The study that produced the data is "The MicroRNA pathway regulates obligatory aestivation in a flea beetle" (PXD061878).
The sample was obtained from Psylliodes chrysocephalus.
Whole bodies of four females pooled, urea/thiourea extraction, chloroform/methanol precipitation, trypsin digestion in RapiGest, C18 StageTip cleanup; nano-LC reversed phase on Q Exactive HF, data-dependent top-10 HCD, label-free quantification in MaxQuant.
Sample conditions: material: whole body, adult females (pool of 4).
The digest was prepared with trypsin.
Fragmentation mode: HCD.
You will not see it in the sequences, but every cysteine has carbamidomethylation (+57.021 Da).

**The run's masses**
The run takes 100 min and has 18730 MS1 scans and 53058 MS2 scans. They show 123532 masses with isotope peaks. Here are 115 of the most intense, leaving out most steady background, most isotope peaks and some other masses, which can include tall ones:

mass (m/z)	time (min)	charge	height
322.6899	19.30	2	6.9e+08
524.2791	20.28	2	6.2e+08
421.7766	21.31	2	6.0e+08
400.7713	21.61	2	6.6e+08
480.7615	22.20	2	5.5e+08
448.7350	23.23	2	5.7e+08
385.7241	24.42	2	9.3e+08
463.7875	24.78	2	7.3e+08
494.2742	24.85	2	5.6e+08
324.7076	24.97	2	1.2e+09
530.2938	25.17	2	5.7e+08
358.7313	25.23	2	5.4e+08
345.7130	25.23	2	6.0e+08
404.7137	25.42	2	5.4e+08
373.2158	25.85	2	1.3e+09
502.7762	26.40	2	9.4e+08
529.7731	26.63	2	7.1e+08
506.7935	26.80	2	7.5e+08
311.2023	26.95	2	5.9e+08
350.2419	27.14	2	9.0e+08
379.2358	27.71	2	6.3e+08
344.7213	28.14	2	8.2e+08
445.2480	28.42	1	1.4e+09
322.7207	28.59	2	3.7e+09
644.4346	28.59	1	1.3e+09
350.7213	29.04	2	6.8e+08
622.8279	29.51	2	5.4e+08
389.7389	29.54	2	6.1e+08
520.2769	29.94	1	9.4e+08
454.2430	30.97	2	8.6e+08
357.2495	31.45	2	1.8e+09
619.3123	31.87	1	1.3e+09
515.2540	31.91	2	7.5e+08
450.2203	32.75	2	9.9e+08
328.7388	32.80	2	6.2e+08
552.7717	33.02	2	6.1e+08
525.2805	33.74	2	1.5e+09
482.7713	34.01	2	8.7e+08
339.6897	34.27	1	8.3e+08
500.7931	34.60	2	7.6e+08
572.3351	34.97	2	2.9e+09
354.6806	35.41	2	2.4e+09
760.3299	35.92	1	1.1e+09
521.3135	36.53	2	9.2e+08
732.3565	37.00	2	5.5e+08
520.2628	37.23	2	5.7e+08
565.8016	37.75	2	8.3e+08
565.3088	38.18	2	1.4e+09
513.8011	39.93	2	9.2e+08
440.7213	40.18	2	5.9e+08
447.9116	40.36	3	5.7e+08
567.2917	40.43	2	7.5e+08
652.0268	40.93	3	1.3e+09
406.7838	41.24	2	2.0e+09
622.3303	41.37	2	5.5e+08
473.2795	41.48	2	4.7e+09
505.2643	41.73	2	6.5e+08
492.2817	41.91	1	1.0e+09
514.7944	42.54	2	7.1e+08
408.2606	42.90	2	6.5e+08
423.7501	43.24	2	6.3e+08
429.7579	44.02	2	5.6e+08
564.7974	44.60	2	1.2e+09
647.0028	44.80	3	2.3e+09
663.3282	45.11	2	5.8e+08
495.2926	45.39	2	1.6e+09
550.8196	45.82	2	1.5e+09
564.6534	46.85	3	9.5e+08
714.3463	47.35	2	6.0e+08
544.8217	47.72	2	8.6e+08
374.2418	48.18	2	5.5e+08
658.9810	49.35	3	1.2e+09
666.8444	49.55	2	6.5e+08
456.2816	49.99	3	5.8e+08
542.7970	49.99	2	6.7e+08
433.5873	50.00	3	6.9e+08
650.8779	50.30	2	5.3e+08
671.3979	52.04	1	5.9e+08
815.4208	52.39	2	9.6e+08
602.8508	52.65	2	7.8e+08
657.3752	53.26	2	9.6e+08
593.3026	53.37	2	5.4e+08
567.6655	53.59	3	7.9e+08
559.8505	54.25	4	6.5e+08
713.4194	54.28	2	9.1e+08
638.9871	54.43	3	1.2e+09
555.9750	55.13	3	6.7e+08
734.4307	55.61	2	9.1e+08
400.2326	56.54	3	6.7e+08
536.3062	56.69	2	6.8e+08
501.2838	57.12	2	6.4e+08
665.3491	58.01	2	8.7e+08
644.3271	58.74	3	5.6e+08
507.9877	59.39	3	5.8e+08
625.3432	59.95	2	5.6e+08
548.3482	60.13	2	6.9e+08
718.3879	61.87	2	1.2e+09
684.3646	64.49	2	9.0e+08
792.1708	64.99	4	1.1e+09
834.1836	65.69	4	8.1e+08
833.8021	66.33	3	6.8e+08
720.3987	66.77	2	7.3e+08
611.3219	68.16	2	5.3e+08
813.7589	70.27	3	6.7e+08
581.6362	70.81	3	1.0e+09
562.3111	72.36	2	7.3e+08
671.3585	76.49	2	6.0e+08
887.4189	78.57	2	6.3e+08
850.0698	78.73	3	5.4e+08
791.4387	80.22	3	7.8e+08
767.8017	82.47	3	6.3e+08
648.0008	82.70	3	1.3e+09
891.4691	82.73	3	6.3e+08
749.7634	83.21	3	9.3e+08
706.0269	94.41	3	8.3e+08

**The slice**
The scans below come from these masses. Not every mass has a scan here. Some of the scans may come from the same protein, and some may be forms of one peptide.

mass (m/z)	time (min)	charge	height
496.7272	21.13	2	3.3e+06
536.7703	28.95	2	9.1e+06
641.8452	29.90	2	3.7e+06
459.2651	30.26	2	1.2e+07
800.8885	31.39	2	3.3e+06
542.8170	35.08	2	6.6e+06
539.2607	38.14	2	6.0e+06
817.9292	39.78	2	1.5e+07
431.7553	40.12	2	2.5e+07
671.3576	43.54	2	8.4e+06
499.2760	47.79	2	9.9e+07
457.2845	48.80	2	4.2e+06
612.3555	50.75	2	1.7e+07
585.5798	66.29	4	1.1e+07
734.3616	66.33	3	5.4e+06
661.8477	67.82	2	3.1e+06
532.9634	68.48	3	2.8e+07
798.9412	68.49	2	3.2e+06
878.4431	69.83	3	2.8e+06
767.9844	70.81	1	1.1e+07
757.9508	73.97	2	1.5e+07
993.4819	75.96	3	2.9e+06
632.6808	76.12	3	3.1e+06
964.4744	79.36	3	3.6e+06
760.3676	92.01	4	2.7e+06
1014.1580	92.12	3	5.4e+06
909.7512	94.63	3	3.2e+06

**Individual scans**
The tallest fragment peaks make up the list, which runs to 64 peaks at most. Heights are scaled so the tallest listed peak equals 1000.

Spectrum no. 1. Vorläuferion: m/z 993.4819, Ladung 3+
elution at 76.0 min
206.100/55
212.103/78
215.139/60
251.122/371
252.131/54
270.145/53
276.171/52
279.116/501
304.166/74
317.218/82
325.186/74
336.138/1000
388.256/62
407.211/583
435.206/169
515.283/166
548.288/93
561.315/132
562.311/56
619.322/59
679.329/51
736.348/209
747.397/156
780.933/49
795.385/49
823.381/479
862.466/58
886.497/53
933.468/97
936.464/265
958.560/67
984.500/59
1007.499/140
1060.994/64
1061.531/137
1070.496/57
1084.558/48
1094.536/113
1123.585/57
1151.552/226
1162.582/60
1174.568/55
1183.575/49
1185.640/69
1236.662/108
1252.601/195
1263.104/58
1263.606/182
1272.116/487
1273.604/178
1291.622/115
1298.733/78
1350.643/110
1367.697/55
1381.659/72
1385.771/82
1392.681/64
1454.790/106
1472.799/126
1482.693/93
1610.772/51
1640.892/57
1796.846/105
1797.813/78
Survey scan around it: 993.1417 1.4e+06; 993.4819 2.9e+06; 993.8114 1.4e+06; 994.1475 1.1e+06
Candidate peptides:
- MFGVPVINHWWQTETGSAISGMCAGLK with an M+1 precursor (near certain)
Peak labels: a(2) = 251.122; b(2) = 279.116; FGV internal = 304.166; y(3) = 317.218; b(3) = 336.138; y(4) = 388.256; a(4) = 407.211; b(4) = 435.206; y(5) = 548.288; PVINH internal = 561.315; y(6) = 679.329; y(7) = 736.348; PVINHW internal = 747.397; y(8) = 823.381; y(9) = 936.464; y(10) = 1007.499; y(11) = 1094.536; y(12) = 1151.552; y(13) = 1252.601; y(23)-H2O(2+) = 1263.104; y(23)-NH3(2+) = 1263.606; y(23)(2+) = 1272.116; b(11)-NH3 = 1350.643; y(14) = 1381.659; y(15) = 1482.693; y(16) = 1610.772; y(17) = 1796.846

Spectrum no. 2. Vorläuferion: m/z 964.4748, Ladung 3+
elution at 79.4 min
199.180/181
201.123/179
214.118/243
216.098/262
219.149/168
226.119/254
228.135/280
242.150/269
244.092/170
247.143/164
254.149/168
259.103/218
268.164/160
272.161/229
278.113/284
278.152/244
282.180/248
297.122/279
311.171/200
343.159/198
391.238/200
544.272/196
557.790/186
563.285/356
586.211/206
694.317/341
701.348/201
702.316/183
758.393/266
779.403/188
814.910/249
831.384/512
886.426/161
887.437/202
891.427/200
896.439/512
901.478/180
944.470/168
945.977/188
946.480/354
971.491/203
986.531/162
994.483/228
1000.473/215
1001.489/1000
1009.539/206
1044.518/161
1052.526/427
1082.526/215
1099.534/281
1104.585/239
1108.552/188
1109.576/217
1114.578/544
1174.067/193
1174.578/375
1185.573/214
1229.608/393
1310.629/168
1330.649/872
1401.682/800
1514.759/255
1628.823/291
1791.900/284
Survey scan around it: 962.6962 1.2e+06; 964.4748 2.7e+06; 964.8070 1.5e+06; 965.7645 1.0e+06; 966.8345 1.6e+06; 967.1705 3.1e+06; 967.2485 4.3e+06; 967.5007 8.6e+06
Candidate peptides:
- ALSGNTNEVNVYNLATDIGLHMGDIMK with an M+1 precursor (near certain)
Peak labels: LS internal = 201.123; VN internal = 214.118; NT internal = 216.098; NL internal = 228.135; NE internal = 244.092; b(3)-H2O = 254.149; SGN internal = 259.103; b(3) = 272.161; YN internal = 278.113; y(2) = 278.152; b(4)-H2O = 311.171; NEV internal = 343.159; y(3) = 391.238; b(6) = 544.272; y(10)(2+) = 557.790; y(5) = 563.285; y(6) = 694.317; y(13)(2+) = 701.348; y(15)(2+) = 814.910; y(7) = 831.384; b(9) = 886.426; y(16)-H2O(2+) = 887.437; y(16)(2+) = 896.439; y(8) = 944.470; y(17)(2+) = 945.977; y(17)(2+) iso1 = 946.480; y(18)-NH3(2+) = 994.483; b(10) = 1000.473; y(9) = 1001.489; y(19)(2+) = 1052.526; b(11)-NH3 = 1082.526; b(11) = 1099.534; y(20)-NH3(2+) = 1108.552; y(10) = 1114.578; y(21)(2+) = 1174.067; y(21)(2+) iso1 = 1174.578; y(11) = 1229.608; y(12) = 1330.649; y(13) = 1401.682; y(14) = 1514.759; y(15) = 1628.823; y(16) = 1791.900

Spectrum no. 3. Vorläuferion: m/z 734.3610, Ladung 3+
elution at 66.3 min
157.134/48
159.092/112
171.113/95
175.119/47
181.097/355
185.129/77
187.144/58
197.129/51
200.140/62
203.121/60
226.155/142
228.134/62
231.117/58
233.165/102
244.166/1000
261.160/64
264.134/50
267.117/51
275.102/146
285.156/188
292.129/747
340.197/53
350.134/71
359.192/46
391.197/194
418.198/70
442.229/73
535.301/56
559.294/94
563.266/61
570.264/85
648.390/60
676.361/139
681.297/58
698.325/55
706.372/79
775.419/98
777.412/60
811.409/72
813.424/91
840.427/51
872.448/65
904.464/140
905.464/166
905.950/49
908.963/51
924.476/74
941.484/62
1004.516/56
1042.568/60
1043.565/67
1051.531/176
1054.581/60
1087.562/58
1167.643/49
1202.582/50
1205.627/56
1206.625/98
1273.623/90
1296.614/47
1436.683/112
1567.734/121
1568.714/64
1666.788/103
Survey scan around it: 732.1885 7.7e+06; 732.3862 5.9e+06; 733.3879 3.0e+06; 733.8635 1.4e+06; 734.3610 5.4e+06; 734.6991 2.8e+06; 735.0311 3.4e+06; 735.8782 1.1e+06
Candidate peptides:
- YQVMYADYLIQHGFIDPK (near certain)
Peak labels: y(2)-H2O = 226.155; y(2) = 244.166; a(2) = 264.134; b(2)-NH3 = 275.102; b(2) = 292.129; YAD internal = 350.134; y(3) = 359.192; b(3) = 391.197; y(6) = 676.361; y(7) = 813.424; y(14)(2+) = 840.427; y(15)(2+) = 905.950; y(8) = 941.484; y(10) = 1167.643

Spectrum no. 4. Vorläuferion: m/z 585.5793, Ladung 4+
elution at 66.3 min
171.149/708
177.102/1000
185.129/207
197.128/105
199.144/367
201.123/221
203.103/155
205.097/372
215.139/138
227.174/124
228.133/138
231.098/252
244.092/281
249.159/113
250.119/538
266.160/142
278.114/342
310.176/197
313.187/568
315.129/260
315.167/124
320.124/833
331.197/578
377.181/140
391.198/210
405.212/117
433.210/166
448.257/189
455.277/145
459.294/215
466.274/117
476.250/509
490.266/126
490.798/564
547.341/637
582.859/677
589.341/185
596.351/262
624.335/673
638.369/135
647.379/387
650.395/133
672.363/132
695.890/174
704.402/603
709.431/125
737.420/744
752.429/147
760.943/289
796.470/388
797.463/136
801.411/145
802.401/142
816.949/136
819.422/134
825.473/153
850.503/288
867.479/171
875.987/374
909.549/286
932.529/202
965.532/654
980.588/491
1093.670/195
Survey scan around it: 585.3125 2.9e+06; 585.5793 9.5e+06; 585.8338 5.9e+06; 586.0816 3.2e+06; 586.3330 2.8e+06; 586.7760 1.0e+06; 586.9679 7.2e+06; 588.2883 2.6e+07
Candidate peptides:
- VVNYITELNEAIALSLHKPSK (near certain)
Peak labels: a(2) = 171.149; AI internal = 185.129; IT-H2O internal = 197.128; b(2) = 199.144; LS internal = 201.123; TE-CO internal = 203.103; IT internal = 215.139; LN internal = 228.133; TE internal = 231.098; NE internal = 244.092; NY-CO internal = 250.119; y(7)(3+) = 266.160; NY internal = 278.114; b(3) = 313.187; NEA internal = 315.129; y(3) = 331.197; VNY internal = 377.181; NYI internal = 391.198; a(4) = 448.257; y(8)(2+) = 455.277; y(4) = 459.294; SLHK internal = 466.274; b(4) = 476.250; VNYI internal = 490.266; y(9)(2+) = 490.798; y(10)(2+) = 547.341; y(11)(2+) = 582.859; b(5) = 589.341; y(5) = 596.351; y(12)-H2O(2+) = 638.369; y(12)(2+) = 647.379; b(6)-H2O = 672.363; y(13)-NH3(2+) = 695.890; y(13)(2+) = 704.402; y(6) = 709.431; y(14)-NH3(2+) = 752.429; y(14)(2+) = 760.943; y(7) = 796.470; b(7)-H2O = 801.411; b(7)-NH3 = 802.401; y(15)-NH3(2+) = 816.949; b(7) = 819.422; y(15)(2+) = 825.473; y(16)-NH3(2+) = 867.479; y(16)(2+) = 875.987; y(8) = 909.549; y(17)(2+) = 932.529; y(9) = 980.588; y(10) = 1093.670

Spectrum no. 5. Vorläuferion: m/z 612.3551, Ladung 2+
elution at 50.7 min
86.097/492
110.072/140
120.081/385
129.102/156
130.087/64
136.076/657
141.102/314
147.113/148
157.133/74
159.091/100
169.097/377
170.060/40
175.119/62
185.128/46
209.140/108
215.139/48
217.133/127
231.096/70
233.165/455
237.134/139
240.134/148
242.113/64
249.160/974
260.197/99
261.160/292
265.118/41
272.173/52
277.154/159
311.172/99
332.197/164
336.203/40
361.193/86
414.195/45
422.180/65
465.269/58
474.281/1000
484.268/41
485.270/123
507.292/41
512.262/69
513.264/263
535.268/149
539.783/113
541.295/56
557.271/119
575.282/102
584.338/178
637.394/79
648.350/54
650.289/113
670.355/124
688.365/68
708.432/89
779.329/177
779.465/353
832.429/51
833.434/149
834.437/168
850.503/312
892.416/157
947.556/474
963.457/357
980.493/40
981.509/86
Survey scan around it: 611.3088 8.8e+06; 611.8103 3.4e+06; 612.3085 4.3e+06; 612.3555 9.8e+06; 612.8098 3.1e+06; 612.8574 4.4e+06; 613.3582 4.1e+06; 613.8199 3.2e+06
Candidate peptides:
- YIPAAAYTILK (near certain)
Peak labels: Imm-L/I = 86.097; y(1)-H2O = 129.102; y(1)-NH3 = 130.087; Imm-Y = 136.076; PA-CO internal = 141.102; y(1) = 147.113; PA internal = 169.097; TI internal = 215.139; PAA internal = 240.134; a(2) = 249.160; y(2) = 260.197; YT internal = 265.118; b(2) = 277.154; PAAA internal = 311.172; y(9)(2+) = 474.281; PAAAYT internal = 575.282; y(5) = 637.394; y(6) = 708.432; y(7) = 779.465; y(8) = 850.503; y(9) = 947.556

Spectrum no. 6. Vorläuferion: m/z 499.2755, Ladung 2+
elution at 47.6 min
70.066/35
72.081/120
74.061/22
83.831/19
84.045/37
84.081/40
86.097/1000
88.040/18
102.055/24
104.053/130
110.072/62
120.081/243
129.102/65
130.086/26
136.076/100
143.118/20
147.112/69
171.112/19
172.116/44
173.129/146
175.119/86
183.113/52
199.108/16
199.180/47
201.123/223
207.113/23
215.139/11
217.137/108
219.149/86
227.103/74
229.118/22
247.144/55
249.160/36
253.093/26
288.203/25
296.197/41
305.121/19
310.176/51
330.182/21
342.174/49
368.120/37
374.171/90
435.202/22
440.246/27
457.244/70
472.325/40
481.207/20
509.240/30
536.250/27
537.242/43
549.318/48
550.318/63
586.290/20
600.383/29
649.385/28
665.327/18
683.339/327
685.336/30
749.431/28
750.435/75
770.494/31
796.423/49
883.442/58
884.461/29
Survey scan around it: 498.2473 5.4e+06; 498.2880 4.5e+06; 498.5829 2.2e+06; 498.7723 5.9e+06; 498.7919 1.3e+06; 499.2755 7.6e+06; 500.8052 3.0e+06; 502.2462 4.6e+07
Candidate peptides:
- ISIPEFYK with an M+1 precursor (near certain)
Peak labels: Imm-P = 70.066; Imm-E-H2O = 84.045; Imm-K-NH3 = 84.081; Imm-L/I = 86.097; Imm-E = 102.055; Imm-F = 120.081; y(1)-H2O = 129.102; y(1)-NH3 = 130.086; Imm-Y = 136.076; y(1) = 147.112; a(2) = 173.129; b(2)-H2O = 183.113; PE-CO internal = 199.108; b(2) = 201.123; PE internal = 227.103; b(3)-H2O = 296.197; y(2) = 310.176; y(5)(2+) = 342.174; PEF internal = 374.171; y(3) = 457.244; y(4) = 586.290; y(5)-H2O = 665.327; y(5) = 683.339; y(6) = 796.423

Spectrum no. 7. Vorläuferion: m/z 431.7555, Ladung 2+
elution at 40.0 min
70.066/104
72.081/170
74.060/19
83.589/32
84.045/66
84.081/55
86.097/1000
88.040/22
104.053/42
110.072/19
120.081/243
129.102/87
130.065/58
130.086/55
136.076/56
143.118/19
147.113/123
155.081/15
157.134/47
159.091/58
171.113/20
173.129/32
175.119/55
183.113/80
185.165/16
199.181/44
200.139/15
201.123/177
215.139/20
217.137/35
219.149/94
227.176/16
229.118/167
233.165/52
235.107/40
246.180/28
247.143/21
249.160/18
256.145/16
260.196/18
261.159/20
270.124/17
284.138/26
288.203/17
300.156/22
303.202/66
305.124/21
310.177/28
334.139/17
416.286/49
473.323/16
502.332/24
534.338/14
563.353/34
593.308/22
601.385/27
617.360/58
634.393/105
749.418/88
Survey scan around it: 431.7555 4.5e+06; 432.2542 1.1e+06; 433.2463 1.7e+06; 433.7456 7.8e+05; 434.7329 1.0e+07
Candidate peptides:
- LDAFLGVK (near certain)
Peak labels: Imm-V = 72.081; Imm-K-NH3 = 84.081; Imm-L/I = 86.097; Imm-D = 88.040; Imm-F = 120.081; y(1)-H2O = 129.102; y(1)-NH3 = 130.086; LG-CO internal = 143.118; y(1) = 147.113; LG internal = 171.113; a(2) = 201.123; b(2) = 229.118; FL-CO internal = 233.165; y(2) = 246.180; FL internal = 261.159; b(3) = 300.156; y(3) = 303.202; DAF internal = 334.139; y(4) = 416.286; y(5) = 563.353; y(6)-NH3 = 617.360; y(6) = 634.393; y(7) = 749.418

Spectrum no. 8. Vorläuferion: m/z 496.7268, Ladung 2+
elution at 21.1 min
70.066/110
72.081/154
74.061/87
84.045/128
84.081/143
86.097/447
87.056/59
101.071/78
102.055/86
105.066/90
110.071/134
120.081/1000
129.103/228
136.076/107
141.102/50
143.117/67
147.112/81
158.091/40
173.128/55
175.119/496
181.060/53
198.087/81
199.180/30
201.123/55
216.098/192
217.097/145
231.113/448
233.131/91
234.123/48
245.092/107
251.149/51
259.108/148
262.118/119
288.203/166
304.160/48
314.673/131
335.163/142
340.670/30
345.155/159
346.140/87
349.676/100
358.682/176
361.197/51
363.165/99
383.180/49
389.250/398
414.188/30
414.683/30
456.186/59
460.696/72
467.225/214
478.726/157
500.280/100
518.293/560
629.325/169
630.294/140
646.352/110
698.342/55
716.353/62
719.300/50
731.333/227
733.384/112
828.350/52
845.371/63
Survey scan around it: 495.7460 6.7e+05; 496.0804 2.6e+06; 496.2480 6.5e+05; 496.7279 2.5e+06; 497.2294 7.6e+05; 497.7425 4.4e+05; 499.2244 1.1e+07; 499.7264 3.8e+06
Candidate peptides:
- FNTYYER (near certain)
Peak labels: Imm-T = 74.061; Imm-E-H2O = 84.045; Imm-N = 87.056; Imm-E = 102.055; Imm-F = 120.081; Imm-Y = 136.076; y(1)-NH3 = 158.091; y(1) = 175.119; a(2) = 234.123; b(2)-NH3 = 245.092; b(2) = 262.118; y(2) = 304.160; b(3)-H2O = 345.155; b(3)-NH3 = 346.140; b(3) = 363.165; y(6)-H2O(2+) = 414.188; y(6)-NH3(2+) = 414.683; y(3) = 467.225; y(4) = 630.294; y(5) = 731.333; y(6)-NH3 = 828.350; y(6) = 845.371

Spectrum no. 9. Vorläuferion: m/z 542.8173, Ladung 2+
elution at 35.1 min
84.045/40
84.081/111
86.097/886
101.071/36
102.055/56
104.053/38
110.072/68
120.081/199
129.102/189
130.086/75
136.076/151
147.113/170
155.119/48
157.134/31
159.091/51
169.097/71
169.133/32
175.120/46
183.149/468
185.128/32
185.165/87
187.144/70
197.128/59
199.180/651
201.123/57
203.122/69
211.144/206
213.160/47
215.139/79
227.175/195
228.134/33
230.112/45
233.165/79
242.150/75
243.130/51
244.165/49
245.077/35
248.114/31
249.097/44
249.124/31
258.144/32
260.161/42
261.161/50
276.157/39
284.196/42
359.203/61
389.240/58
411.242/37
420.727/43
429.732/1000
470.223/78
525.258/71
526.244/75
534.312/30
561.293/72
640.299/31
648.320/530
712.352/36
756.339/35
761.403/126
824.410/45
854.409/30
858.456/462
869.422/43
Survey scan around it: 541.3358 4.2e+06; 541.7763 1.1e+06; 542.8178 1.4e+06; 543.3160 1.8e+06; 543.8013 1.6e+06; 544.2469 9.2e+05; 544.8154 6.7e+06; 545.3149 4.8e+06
Candidate peptides:
- IIPISGDIEK (near certain)
Peak labels: Imm-E-H2O = 84.045; Imm-K-NH3 = 84.081; Imm-L/I = 86.097; Imm-E = 102.055; y(1)-H2O = 129.102; y(1)-NH3 = 130.086; y(1) = 147.113; IP-CO internal = 183.149; a(2) = 199.180; IS internal = 201.123; IP internal = 211.144; b(2) = 227.175; y(2)-H2O = 258.144; y(2) = 276.157; y(3) = 389.240; y(8)-H2O(2+) = 420.727; y(8)(2+) = 429.732; PISGD internal = 470.223; y(5) = 561.293; y(6) = 648.320; y(7) = 761.403; y(8) = 858.456

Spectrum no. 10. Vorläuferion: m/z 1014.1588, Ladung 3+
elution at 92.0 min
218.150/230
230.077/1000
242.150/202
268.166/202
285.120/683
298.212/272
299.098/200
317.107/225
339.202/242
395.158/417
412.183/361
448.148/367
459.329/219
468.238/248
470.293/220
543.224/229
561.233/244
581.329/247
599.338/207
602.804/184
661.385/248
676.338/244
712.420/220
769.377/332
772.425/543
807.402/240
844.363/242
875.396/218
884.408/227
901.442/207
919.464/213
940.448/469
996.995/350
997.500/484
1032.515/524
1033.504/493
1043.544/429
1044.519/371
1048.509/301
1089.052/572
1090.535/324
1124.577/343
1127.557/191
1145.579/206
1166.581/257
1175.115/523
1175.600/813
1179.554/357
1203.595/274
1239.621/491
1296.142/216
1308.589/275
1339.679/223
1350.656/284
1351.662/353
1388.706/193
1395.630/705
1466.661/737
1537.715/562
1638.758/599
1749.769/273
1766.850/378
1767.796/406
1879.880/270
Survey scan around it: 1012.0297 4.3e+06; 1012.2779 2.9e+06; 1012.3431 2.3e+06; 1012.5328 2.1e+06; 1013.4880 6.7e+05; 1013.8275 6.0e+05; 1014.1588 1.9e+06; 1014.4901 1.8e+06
Candidate peptides:
- GGDMSLETALALLQTAASEMEEESDKIAK with an M+2 precursor (near certain)
Peak labels: y(2) = 218.150; b(3) = 230.077; LQ internal = 242.150; LAL internal = 298.212; b(5) = 448.148; y(4) = 459.329; b(6)-H2O = 543.224; b(6) = 561.233; y(6) = 661.385; y(7)-H2O = 772.425; b(9)-H2O = 844.363; y(16)-NH3(2+) = 875.396; y(8) = 919.464; y(17)(2+) = 940.448; y(18)(2+) = 996.995; y(18)(2+) iso1 = 997.500; y(19)(2+) = 1032.515; y(9) = 1048.509; y(20)(2+) = 1089.052; y(21)(2+) = 1124.577; y(22)-NH3(2+) = 1166.581; y(22)(2+) = 1175.115; y(10) = 1179.554; y(23)(2+) = 1239.621; y(24)(2+) = 1296.142; y(11) = 1308.589; y(25)(2+) = 1339.679; y(12) = 1395.630; y(13) = 1466.661; y(14) = 1537.715; y(15) = 1638.758; y(16)-NH3 = 1749.769; y(17) = 1879.880

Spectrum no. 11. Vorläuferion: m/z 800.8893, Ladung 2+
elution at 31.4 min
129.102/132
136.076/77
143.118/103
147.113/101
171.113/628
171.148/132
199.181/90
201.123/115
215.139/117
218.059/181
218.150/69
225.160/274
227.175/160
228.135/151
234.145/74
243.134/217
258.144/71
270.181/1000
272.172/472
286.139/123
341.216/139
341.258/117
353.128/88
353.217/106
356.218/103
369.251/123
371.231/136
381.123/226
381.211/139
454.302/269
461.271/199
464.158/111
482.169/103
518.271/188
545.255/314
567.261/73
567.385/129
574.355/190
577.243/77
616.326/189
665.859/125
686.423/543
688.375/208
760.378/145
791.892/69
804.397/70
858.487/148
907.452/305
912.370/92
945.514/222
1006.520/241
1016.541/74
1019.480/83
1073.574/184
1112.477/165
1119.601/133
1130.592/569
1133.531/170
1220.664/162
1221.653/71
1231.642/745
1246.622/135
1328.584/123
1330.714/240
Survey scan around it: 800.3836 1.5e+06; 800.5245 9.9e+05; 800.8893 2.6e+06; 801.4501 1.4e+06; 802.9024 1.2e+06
Candidate peptides:
- CGYTLVFSKPGDEK (near certain)
Peak labels: y(1)-H2O = 129.102; Imm-Y = 136.076; y(1) = 147.113; b(2) = 218.059; y(2)-H2O = 258.144; a(3) = 353.128; b(3) = 381.123; b(4)-H2O = 464.158; b(4) = 482.169; y(5) = 545.255; b(5)-H2O = 577.243; y(7) = 760.378; y(8) = 907.452; y(9) = 1006.520; y(10) = 1119.601
Likely interfering peptide: ELIINNTSNLNSNR (2+, m/z 801.42): b(2) = 243.134; b(3) = 356.218; y(7) = 804.397; y(9) = 1019.480; y(10) = 1133.531

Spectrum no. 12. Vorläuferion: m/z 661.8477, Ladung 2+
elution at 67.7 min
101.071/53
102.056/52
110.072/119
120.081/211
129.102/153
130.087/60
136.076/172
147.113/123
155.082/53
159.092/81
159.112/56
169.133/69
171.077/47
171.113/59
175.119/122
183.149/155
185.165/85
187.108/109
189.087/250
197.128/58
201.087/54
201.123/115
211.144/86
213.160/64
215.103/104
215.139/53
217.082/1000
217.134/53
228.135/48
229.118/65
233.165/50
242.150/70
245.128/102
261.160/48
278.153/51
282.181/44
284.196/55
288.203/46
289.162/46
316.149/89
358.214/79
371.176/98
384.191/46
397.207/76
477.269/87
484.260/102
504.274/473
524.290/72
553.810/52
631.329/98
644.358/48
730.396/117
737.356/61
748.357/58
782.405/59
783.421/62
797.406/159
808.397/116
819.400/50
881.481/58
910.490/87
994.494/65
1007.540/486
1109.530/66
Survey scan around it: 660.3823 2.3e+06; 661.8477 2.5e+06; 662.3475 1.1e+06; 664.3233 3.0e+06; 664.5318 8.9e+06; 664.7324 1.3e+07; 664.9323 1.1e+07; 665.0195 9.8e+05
Candidate peptides:
- SEVPLCLFVMK (near certain)
Peak labels: Imm-E = 102.056; Imm-F = 120.081; y(1)-H2O = 129.102; y(1)-NH3 = 130.087; y(1) = 147.113; VP-CO internal = 169.133; PL-CO internal = 183.149; a(2) = 189.087; VP internal = 197.128; EV-CO internal = 201.123; PL internal = 211.144; b(2) = 217.082; EV internal = 229.118; LF-CO internal = 233.165; LF internal = 261.160; y(2) = 278.153; b(3) = 316.149; PLC internal = 371.176; PLCL internal = 484.260; y(8)(2+) = 504.274; y(4) = 524.290; y(9)(2+) = 553.810; PLCLF internal = 631.329; PLCLFV internal = 730.396; y(6) = 797.406; y(7) = 910.490; y(8) = 1007.540

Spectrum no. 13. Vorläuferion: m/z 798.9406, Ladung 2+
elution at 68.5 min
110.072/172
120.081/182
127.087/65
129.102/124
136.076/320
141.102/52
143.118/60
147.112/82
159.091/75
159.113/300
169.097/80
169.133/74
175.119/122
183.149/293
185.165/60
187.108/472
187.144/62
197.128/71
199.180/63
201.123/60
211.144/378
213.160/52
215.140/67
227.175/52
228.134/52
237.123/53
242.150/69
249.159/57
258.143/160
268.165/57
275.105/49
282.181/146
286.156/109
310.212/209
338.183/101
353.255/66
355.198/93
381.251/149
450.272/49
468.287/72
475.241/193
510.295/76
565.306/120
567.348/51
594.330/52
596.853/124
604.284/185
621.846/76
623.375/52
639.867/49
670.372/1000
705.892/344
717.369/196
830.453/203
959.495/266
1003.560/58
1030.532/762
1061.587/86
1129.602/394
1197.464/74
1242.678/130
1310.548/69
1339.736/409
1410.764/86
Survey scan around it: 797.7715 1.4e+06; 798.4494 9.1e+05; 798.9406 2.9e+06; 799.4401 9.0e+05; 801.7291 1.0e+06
Candidate peptides:
- SVAPLVAELLEHYR (near certain)
Peak labels: Imm-H = 110.072; Imm-Y = 136.076; a(2) = 159.113; b(2)-H2O = 169.097; y(1) = 175.119; PL-CO internal = 183.149; LV-CO internal = 185.165; b(2) = 187.108; LL-CO internal = 199.180; PL internal = 211.144; LV internal = 213.160; LL internal = 227.175; b(3) = 258.143; VAP internal = 268.165; APL internal = 282.181; PLV internal = 310.212; y(2) = 338.183; b(4) = 355.198; VAPL internal = 381.251; b(5)-H2O = 450.272; y(3) = 475.241; PLVAE internal = 510.295; y(9)(2+) = 565.306; b(6) = 567.348; y(4) = 604.284; y(10)(2+) = 621.846; PLVAEL internal = 623.375; y(11)(2+) = 670.372; y(12)(2+) = 705.892; y(5) = 717.369; y(6) = 830.453; y(7) = 959.495; y(8) = 1030.532; y(9) = 1129.602; y(10) = 1242.678; y(11) = 1339.736; y(12) = 1410.764

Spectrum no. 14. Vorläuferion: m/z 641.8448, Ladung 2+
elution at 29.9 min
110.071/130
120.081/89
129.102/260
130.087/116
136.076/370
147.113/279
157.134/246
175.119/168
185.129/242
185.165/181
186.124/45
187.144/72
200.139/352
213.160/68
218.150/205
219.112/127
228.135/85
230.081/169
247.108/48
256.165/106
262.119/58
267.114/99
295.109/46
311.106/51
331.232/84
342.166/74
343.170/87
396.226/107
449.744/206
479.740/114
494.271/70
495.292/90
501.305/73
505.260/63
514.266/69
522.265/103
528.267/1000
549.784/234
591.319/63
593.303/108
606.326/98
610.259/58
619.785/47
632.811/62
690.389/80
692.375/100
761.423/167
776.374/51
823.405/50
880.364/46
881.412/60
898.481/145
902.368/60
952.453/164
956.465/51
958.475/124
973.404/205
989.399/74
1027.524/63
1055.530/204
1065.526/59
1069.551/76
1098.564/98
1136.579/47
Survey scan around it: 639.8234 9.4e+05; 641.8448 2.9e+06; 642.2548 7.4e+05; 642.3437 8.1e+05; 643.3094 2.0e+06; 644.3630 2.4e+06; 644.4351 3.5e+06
Candidate peptides:
- ALAEHAVMELAK (near certain)
Peak labels: Imm-H = 110.071; y(1)-H2O = 129.102; y(1)-NH3 = 130.087; y(1) = 147.113; a(2) = 157.134; b(2) = 185.129; y(2)-H2O = 200.139; y(2) = 218.150; b(3) = 256.165; y(3) = 331.232; y(8)(2+) = 449.744; a(5) = 494.271; y(9)-H2O(2+) = 505.260; y(9)(2+) = 514.266; b(5) = 522.265; y(10)(2+) = 549.784; y(5) = 591.319; b(6) = 593.303; y(11)(2+) = 606.326; y(6) = 690.389; b(7) = 692.375; y(7) = 761.423; b(8) = 823.405; y(8) = 898.481; b(9) = 952.453; y(9) = 1027.524; y(10) = 1098.564; b(11) = 1136.579

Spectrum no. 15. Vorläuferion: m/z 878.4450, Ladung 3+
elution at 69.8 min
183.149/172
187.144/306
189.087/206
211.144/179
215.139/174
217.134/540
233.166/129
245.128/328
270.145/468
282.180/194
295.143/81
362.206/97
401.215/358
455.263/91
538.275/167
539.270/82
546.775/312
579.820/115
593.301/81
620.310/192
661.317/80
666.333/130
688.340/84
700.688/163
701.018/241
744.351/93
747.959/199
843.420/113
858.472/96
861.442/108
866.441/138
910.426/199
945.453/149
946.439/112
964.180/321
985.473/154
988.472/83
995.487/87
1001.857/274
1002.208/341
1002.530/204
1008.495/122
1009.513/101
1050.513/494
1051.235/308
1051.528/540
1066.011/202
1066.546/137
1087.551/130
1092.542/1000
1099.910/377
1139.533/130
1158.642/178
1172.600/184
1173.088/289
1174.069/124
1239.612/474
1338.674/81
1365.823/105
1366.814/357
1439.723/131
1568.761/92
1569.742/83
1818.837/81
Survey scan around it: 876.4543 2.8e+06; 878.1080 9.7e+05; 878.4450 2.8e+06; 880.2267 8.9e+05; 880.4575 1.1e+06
Candidate peptides:
- TSVPFPLASYETVFPESIQHPER with an M+2 precursor (near certain)
Peak labels: b(2) = 189.087; b(3)-H2O = 270.145; PLA internal = 282.180; y(3) = 401.215; PFPL internal = 455.263; y(4) = 538.275; y(9)(2+) = 546.775; y(10)(2+) = 620.310; PLASYE internal = 661.317; y(5) = 666.333; y(7) = 866.441; y(16)(2+) = 945.453; y(8) = 995.487; y(18)(2+) = 1050.513; y(9) = 1092.542; y(10) = 1239.612; y(11) = 1338.674; y(12) = 1439.723; y(13) = 1568.761

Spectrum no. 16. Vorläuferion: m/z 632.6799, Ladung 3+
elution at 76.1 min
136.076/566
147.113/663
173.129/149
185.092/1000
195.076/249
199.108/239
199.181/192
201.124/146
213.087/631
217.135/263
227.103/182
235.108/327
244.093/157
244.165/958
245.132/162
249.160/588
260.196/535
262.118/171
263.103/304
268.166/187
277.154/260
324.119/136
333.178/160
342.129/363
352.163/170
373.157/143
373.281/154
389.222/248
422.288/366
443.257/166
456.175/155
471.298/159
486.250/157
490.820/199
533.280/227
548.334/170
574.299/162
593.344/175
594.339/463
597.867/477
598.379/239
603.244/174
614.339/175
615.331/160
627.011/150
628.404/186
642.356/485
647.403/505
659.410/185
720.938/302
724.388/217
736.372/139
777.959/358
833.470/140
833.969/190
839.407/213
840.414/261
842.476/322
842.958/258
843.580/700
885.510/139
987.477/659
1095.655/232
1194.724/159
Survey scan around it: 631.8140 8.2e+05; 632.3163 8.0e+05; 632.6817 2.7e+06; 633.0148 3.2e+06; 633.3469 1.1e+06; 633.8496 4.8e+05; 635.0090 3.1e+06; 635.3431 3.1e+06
Candidate peptides:
- DPENFVVDHPFIIILK (near certain)
Peak labels: y(1) = 147.113; a(2) = 185.092; b(2)-H2O = 195.076; PE-CO internal = 199.108; b(2) = 213.087; PE internal = 227.103; EN internal = 244.093; y(2) = 260.196; NF internal = 262.118; b(3)-H2O = 324.119; b(3) = 342.129; VDH internal = 352.163; y(3) = 373.281; y(7)(2+) = 422.288; b(4) = 456.175; PFII internal = 471.298; y(8)(2+) = 490.820; y(9)(2+) = 548.334; y(15)(3+) = 594.339; y(10)(2+) = 597.867; b(5) = 603.244; parent-NH3(3+) = 627.011; y(11)(2+) = 647.403; y(12)(2+) = 720.938; y(13)(2+) = 777.959; y(14)-H2O(2+) = 833.470; y(14)-NH3(2+) = 833.969; y(14)(2+) = 842.476; y(7) = 843.580; y(9) = 1095.655; y(10) = 1194.724

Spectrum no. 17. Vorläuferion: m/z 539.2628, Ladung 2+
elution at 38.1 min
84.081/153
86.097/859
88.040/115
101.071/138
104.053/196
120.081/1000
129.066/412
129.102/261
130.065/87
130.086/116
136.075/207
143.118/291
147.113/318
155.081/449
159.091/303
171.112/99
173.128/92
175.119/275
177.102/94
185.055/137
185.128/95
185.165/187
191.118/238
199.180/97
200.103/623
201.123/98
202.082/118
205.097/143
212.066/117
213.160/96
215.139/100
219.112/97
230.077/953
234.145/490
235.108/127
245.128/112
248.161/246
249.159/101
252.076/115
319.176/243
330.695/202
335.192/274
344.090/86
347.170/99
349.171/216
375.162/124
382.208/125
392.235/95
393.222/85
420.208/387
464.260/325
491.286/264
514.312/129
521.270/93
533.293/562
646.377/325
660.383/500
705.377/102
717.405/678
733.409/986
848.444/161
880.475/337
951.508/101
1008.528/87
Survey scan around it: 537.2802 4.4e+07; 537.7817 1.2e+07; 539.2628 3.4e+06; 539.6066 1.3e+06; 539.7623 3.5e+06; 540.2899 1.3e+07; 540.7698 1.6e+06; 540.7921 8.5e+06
Candidate peptides:
- DNMGPVAAFR (near certain)
Peak labels: a(1) = 88.040; Imm-M = 104.053; Imm-F = 120.081; y(1) = 175.119; a(2) = 202.082; b(2)-H2O = 212.066; b(2) = 230.077; y(6)(2+) = 330.695; b(3)-NH3 = 344.090; y(3) = 393.222; y(4) = 464.260; y(6) = 660.383; y(7) = 717.405; y(8) = 848.444

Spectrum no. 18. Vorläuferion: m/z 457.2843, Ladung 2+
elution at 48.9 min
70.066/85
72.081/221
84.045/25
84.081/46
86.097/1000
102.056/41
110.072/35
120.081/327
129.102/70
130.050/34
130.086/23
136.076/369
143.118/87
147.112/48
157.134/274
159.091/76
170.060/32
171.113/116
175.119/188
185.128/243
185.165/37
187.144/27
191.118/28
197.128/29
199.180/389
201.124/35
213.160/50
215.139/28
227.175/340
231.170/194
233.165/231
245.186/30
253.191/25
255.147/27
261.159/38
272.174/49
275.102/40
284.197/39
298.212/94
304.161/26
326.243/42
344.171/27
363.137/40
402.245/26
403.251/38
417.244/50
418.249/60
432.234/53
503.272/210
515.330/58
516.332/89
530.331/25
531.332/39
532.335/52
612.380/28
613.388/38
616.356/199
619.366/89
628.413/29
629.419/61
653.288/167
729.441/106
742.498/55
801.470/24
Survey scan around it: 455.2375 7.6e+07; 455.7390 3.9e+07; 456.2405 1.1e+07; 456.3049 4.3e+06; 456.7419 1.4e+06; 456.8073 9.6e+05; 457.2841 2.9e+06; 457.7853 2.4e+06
Candidate peptides:
- ALIIAAWR (near certain)
Peak labels: Imm-L/I = 86.097; a(2) = 157.134; Imm-W = 159.091; y(1) = 175.119; b(2) = 185.128; b(3) = 298.212; y(2)-NH3 = 344.171; y(3) = 432.234; y(4) = 503.272; y(5) = 616.356; y(6) = 729.441

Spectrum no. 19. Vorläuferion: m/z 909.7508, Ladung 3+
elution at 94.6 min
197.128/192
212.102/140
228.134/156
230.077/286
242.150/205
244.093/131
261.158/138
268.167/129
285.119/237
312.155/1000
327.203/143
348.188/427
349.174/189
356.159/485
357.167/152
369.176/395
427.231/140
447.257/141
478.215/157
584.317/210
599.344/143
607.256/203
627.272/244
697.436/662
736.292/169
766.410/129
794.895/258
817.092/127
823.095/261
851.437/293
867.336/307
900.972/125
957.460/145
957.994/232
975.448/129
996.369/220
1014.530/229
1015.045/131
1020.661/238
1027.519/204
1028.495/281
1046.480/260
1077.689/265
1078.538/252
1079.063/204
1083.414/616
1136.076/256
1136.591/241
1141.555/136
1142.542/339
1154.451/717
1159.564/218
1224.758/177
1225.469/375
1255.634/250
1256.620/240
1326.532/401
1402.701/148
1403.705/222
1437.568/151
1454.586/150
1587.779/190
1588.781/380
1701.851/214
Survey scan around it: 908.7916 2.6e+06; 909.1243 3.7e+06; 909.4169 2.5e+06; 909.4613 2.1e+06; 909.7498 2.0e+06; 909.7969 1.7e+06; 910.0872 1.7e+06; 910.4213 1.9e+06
Candidate peptides:
- GGDMSLETALALLQTAASEMEEESDK with an M+1 precursor (near certain)
Peak labels: b(3) = 230.077; y(3) = 349.174; y(4) = 478.215; y(5) = 607.256; y(6) = 736.292; y(7) = 867.336; b(10) = 975.448; y(8) = 996.369; b(11) = 1046.480; y(9) = 1083.414; b(12)-H2O = 1141.555; y(10) = 1154.451; b(12) = 1159.564; y(11) = 1225.469; y(12) = 1326.532; y(13)-NH3 = 1437.568; y(13) = 1454.586

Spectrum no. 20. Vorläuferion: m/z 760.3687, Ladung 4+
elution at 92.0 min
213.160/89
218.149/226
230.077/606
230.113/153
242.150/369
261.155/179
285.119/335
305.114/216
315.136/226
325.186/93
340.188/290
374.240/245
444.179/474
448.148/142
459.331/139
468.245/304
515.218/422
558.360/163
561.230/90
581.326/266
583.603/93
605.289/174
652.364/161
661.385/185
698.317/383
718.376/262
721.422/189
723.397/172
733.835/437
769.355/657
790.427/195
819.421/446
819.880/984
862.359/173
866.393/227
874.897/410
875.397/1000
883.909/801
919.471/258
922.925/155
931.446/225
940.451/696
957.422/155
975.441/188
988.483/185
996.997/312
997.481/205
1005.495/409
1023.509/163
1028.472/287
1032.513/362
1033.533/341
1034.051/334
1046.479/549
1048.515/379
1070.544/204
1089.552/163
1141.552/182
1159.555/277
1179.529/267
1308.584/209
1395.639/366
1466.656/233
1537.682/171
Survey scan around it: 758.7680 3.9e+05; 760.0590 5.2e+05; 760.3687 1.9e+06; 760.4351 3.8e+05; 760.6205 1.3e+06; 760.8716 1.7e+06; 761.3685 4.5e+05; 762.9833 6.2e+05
Candidate peptides:
- GGDMSLETALALLQTAASEMEEESDKIAK (near certain)
Peak labels: y(2) = 218.149; b(3) = 230.077; QT internal = 230.113; LQ internal = 242.150; b(5) = 448.148; y(4) = 459.331; b(6) = 561.230; y(6) = 661.385; y(12)(2+) = 698.317; y(13)(2+) = 733.835; y(14)(2+) = 769.355; y(7) = 790.427; y(15)(2+) = 819.880; b(9) = 862.359; y(16)-H2O(2+) = 874.897; y(16)-NH3(2+) = 875.397; y(16)(2+) = 883.909; y(8) = 919.471; y(17)-H2O(2+) = 931.446; y(17)(2+) = 940.451; b(10)-H2O = 957.422; b(10) = 975.441; y(18)-NH3(2+) = 988.483; y(18)(2+) = 996.997; y(19)-H2O(2+) = 1023.509; b(11)-H2O = 1028.472; y(19)(2+) = 1032.513; b(11) = 1046.479; y(9) = 1048.515; b(12)-H2O = 1141.552; b(12) = 1159.555; y(11) = 1308.584; y(12) = 1395.639; y(13) = 1466.656; y(14) = 1537.682

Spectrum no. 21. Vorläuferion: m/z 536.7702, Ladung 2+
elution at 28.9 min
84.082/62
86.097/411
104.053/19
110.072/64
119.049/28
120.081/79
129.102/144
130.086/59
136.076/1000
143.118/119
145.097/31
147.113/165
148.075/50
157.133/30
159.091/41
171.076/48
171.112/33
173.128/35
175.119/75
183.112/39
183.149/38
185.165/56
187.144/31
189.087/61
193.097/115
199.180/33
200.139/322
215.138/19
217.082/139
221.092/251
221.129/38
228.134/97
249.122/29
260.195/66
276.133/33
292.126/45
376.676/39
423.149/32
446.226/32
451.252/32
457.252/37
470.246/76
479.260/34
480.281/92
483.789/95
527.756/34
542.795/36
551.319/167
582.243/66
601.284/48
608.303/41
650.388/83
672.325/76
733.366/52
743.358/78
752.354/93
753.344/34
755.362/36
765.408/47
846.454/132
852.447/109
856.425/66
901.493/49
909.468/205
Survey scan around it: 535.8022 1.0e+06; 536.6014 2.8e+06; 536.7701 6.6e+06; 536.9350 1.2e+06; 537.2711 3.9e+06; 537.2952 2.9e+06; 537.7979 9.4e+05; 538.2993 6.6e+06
Candidate peptides:
- YGSDVAGYIK (near certain)
Peak labels: Imm-K-NH3 = 84.082; Imm-L/I = 86.097; y(1)-H2O = 129.102; y(1)-NH3 = 130.086; Imm-Y = 136.076; VA-CO internal = 143.118; y(1) = 147.113; VA internal = 171.112; a(2) = 193.097; b(2) = 221.092; VAG internal = 228.134; y(2) = 260.195; b(4) = 423.149; y(4) = 480.281; y(5) = 551.319; y(6) = 650.388; y(7) = 765.408; y(8) = 852.447; y(9) = 909.468

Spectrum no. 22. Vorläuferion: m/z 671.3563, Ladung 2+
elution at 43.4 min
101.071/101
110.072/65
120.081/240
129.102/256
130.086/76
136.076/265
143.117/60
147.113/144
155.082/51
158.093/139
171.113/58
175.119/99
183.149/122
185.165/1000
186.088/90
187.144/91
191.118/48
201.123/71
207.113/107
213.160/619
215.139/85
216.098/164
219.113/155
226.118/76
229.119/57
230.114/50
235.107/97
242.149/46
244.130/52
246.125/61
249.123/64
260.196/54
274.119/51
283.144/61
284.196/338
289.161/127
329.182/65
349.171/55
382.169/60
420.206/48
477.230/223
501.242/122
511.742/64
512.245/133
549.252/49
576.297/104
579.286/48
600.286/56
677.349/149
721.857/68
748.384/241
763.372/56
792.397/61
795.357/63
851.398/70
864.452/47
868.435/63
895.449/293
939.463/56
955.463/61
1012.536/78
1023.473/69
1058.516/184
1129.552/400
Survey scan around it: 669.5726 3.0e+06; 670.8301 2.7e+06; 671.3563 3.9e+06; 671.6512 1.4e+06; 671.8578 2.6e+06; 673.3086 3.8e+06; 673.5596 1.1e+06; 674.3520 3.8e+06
Candidate peptides: no peptide assigned

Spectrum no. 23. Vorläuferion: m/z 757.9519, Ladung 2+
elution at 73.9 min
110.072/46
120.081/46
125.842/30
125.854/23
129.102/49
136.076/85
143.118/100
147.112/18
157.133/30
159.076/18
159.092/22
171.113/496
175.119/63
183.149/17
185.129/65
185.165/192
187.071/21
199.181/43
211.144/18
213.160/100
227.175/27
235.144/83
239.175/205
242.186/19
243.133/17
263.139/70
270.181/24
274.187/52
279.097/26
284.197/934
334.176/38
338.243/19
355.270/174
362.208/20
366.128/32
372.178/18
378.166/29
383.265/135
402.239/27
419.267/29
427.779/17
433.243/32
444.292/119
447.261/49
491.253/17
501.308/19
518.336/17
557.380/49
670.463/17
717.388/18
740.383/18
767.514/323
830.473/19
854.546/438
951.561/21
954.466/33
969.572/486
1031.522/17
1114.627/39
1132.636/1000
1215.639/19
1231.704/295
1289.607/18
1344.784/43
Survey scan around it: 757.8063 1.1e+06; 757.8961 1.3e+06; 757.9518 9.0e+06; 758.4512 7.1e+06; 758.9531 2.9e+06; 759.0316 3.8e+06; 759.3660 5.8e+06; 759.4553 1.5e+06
Candidate peptides:
- VALVYDSPLLGIVR (near certain)
Peak labels: Imm-Y = 136.076; a(2) = 143.118; AL-CO internal = 157.133; b(2) = 171.113; y(1) = 175.119; PL-CO internal = 183.149; AL internal = 185.129; LV-CO internal = 185.165; LL-CO internal = 199.181; PL internal = 211.144; LV internal = 213.160; LL internal = 227.175; VY-CO internal = 235.144; VY internal = 263.139; GIV internal = 270.181; y(2) = 274.187; YD internal = 279.097; b(3) = 284.197; a(4) = 355.270; YDS internal = 366.128; VYD internal = 378.166; b(4) = 383.265; y(8)-NH3(2+) = 419.267; y(8)(2+) = 427.779; y(4) = 444.292; ALVY internal = 447.261; LVYD internal = 491.253; y(5) = 557.380; y(6) = 670.463; y(7) = 767.514; y(8) = 854.546; y(9)-H2O = 951.561; y(9) = 969.572; y(10)-H2O = 1114.627; y(10) = 1132.636; y(11) = 1231.704; y(12) = 1344.784

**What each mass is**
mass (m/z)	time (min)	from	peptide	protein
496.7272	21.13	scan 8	FNTYYER	Fatty acyl-CoA reductase (A0A9P0D501)
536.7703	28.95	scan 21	YGSDVAGYIK	Carboxypeptidase (A0A9P0CYJ4)
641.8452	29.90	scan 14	ALAEHAVMELAK	Fatty acyl-CoA reductase (A0A9P0D501)
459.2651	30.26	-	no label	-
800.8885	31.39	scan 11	CGYTLVFSKPGDEK	Ubiquitin-ribosomal protein eS31 fusion protein (A0A9P0D404)
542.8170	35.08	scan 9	IIPISGDIEK	Fatty acyl-CoA reductase (A0A9P0D501)
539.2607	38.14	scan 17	DNMGPVAAFR	Acyl-CoA synthetase short-chain family member 3, mitochondrial (A0A9P0DCD3)
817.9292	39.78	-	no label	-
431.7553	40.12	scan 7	LDAFLGVK	Carboxypeptidase (A0A9P0CYJ4)
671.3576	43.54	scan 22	no label	-
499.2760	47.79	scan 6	ISIPEFYK with an M+1 precursor	Fatty acyl-CoA reductase (A0A9P0D501)
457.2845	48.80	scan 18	ALIIAAWR	Fatty acyl-CoA reductase (A0A9P0D501)
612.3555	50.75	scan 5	YIPAAAYTILK	Carboxypeptidase (A0A9P0CYJ4)
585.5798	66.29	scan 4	VVNYITELNEAIALSLHKPSK	Acyl-CoA synthetase short-chain family member 3, mitochondrial (A0A9P0DCD3)
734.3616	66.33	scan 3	YQVMYADYLIQHGFIDPK	Carboxypeptidase (A0A9P0CYJ4)
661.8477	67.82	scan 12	SEVPLCLFVMK	Acyl-CoA synthetase short-chain family member 3, mitochondrial (A0A9P0DCD3)
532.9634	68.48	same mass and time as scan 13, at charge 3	SVAPLVAELLEHYR	Carboxypeptidase (A0A9P0CYJ4)
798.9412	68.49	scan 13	SVAPLVAELLEHYR	Carboxypeptidase (A0A9P0CYJ4)
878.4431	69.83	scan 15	TSVPFPLASYETVFPESIQHPER with an M+2 precursor	Acyl-CoA synthetase short-chain family member 3, mitochondrial (A0A9P0DCD3)
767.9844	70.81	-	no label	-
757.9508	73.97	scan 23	VALVYDSPLLGIVR	Acyl-CoA synthetase short-chain family member 3, mitochondrial (A0A9P0DCD3)
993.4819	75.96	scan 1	MFGVPVINHWWQTETGSAISGMCAGLK with an M+1 precursor	Acyl-CoA synthetase short-chain family member 3, mitochondrial (A0A9P0DCD3)
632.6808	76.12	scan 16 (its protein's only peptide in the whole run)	DPENFVVDHPFIIILK	Serpin domain-containing protein (A0A9P0CYV7) (rests on one peptide)
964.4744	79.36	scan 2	ALSGNTNEVNVYNLATDIGLHMGDIMK with an M+1 precursor	Fatty acyl-CoA reductase (A0A9P0D501)
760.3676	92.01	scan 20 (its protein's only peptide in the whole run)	GGDMSLETALALLQTAASEMEEESDKIAK	VPS37 C-terminal domain-containing protein (A0A9P0CXW8) (rests on one peptide)
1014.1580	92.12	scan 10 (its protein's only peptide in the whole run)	GGDMSLETALALLQTAASEMEEESDKIAK with an M+2 precursor	VPS37 C-terminal domain-containing protein (A0A9P0CXW8) (rests on one peptide)
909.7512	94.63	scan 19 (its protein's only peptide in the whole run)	GGDMSLETALALLQTAASEMEEESDK with an M+1 precursor	VPS37 C-terminal domain-containing protein (A0A9P0CXW8) (rests on one peptide)

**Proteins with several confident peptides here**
- Scans 1, 4, 12, 15, 17 and 23: 6 peptides of Acyl-CoA synthetase short-chain family member 3, mitochondrial (PSYICH_LOCUS15349, A0A9P0DCD3). These scans cover residues 17-39, 93-106, 195-215, 403-429, 559-569 and 589-598 of its 657 residues.
- Scans 2, 6, 8, 9, 14 and 18: 6 peptides of Fatty acyl-CoA reductase (PSYICH_LOCUS14214, A0A9P0D501). These scans cover residues 9-16, 86-95, 216-227, 292-299, 301-327 and 508-514 of its 518 residues.
- Scans 3, 5, 7, 13 and 21: 5 peptides of Carboxypeptidase (PSYICH_LOCUS7862, A0A9P0CYJ4). These scans cover residues 74-81, 215-225, 250-267, 362-375 and 417-426 of its 463 residues.
- Scans 10, 19 and 20: 2 peptides of VPS37 C-terminal domain-containing protein (PSYICH_LOCUS9263, A0A9P0CXW8). These scans cover residues 107-135 of its 241 residues.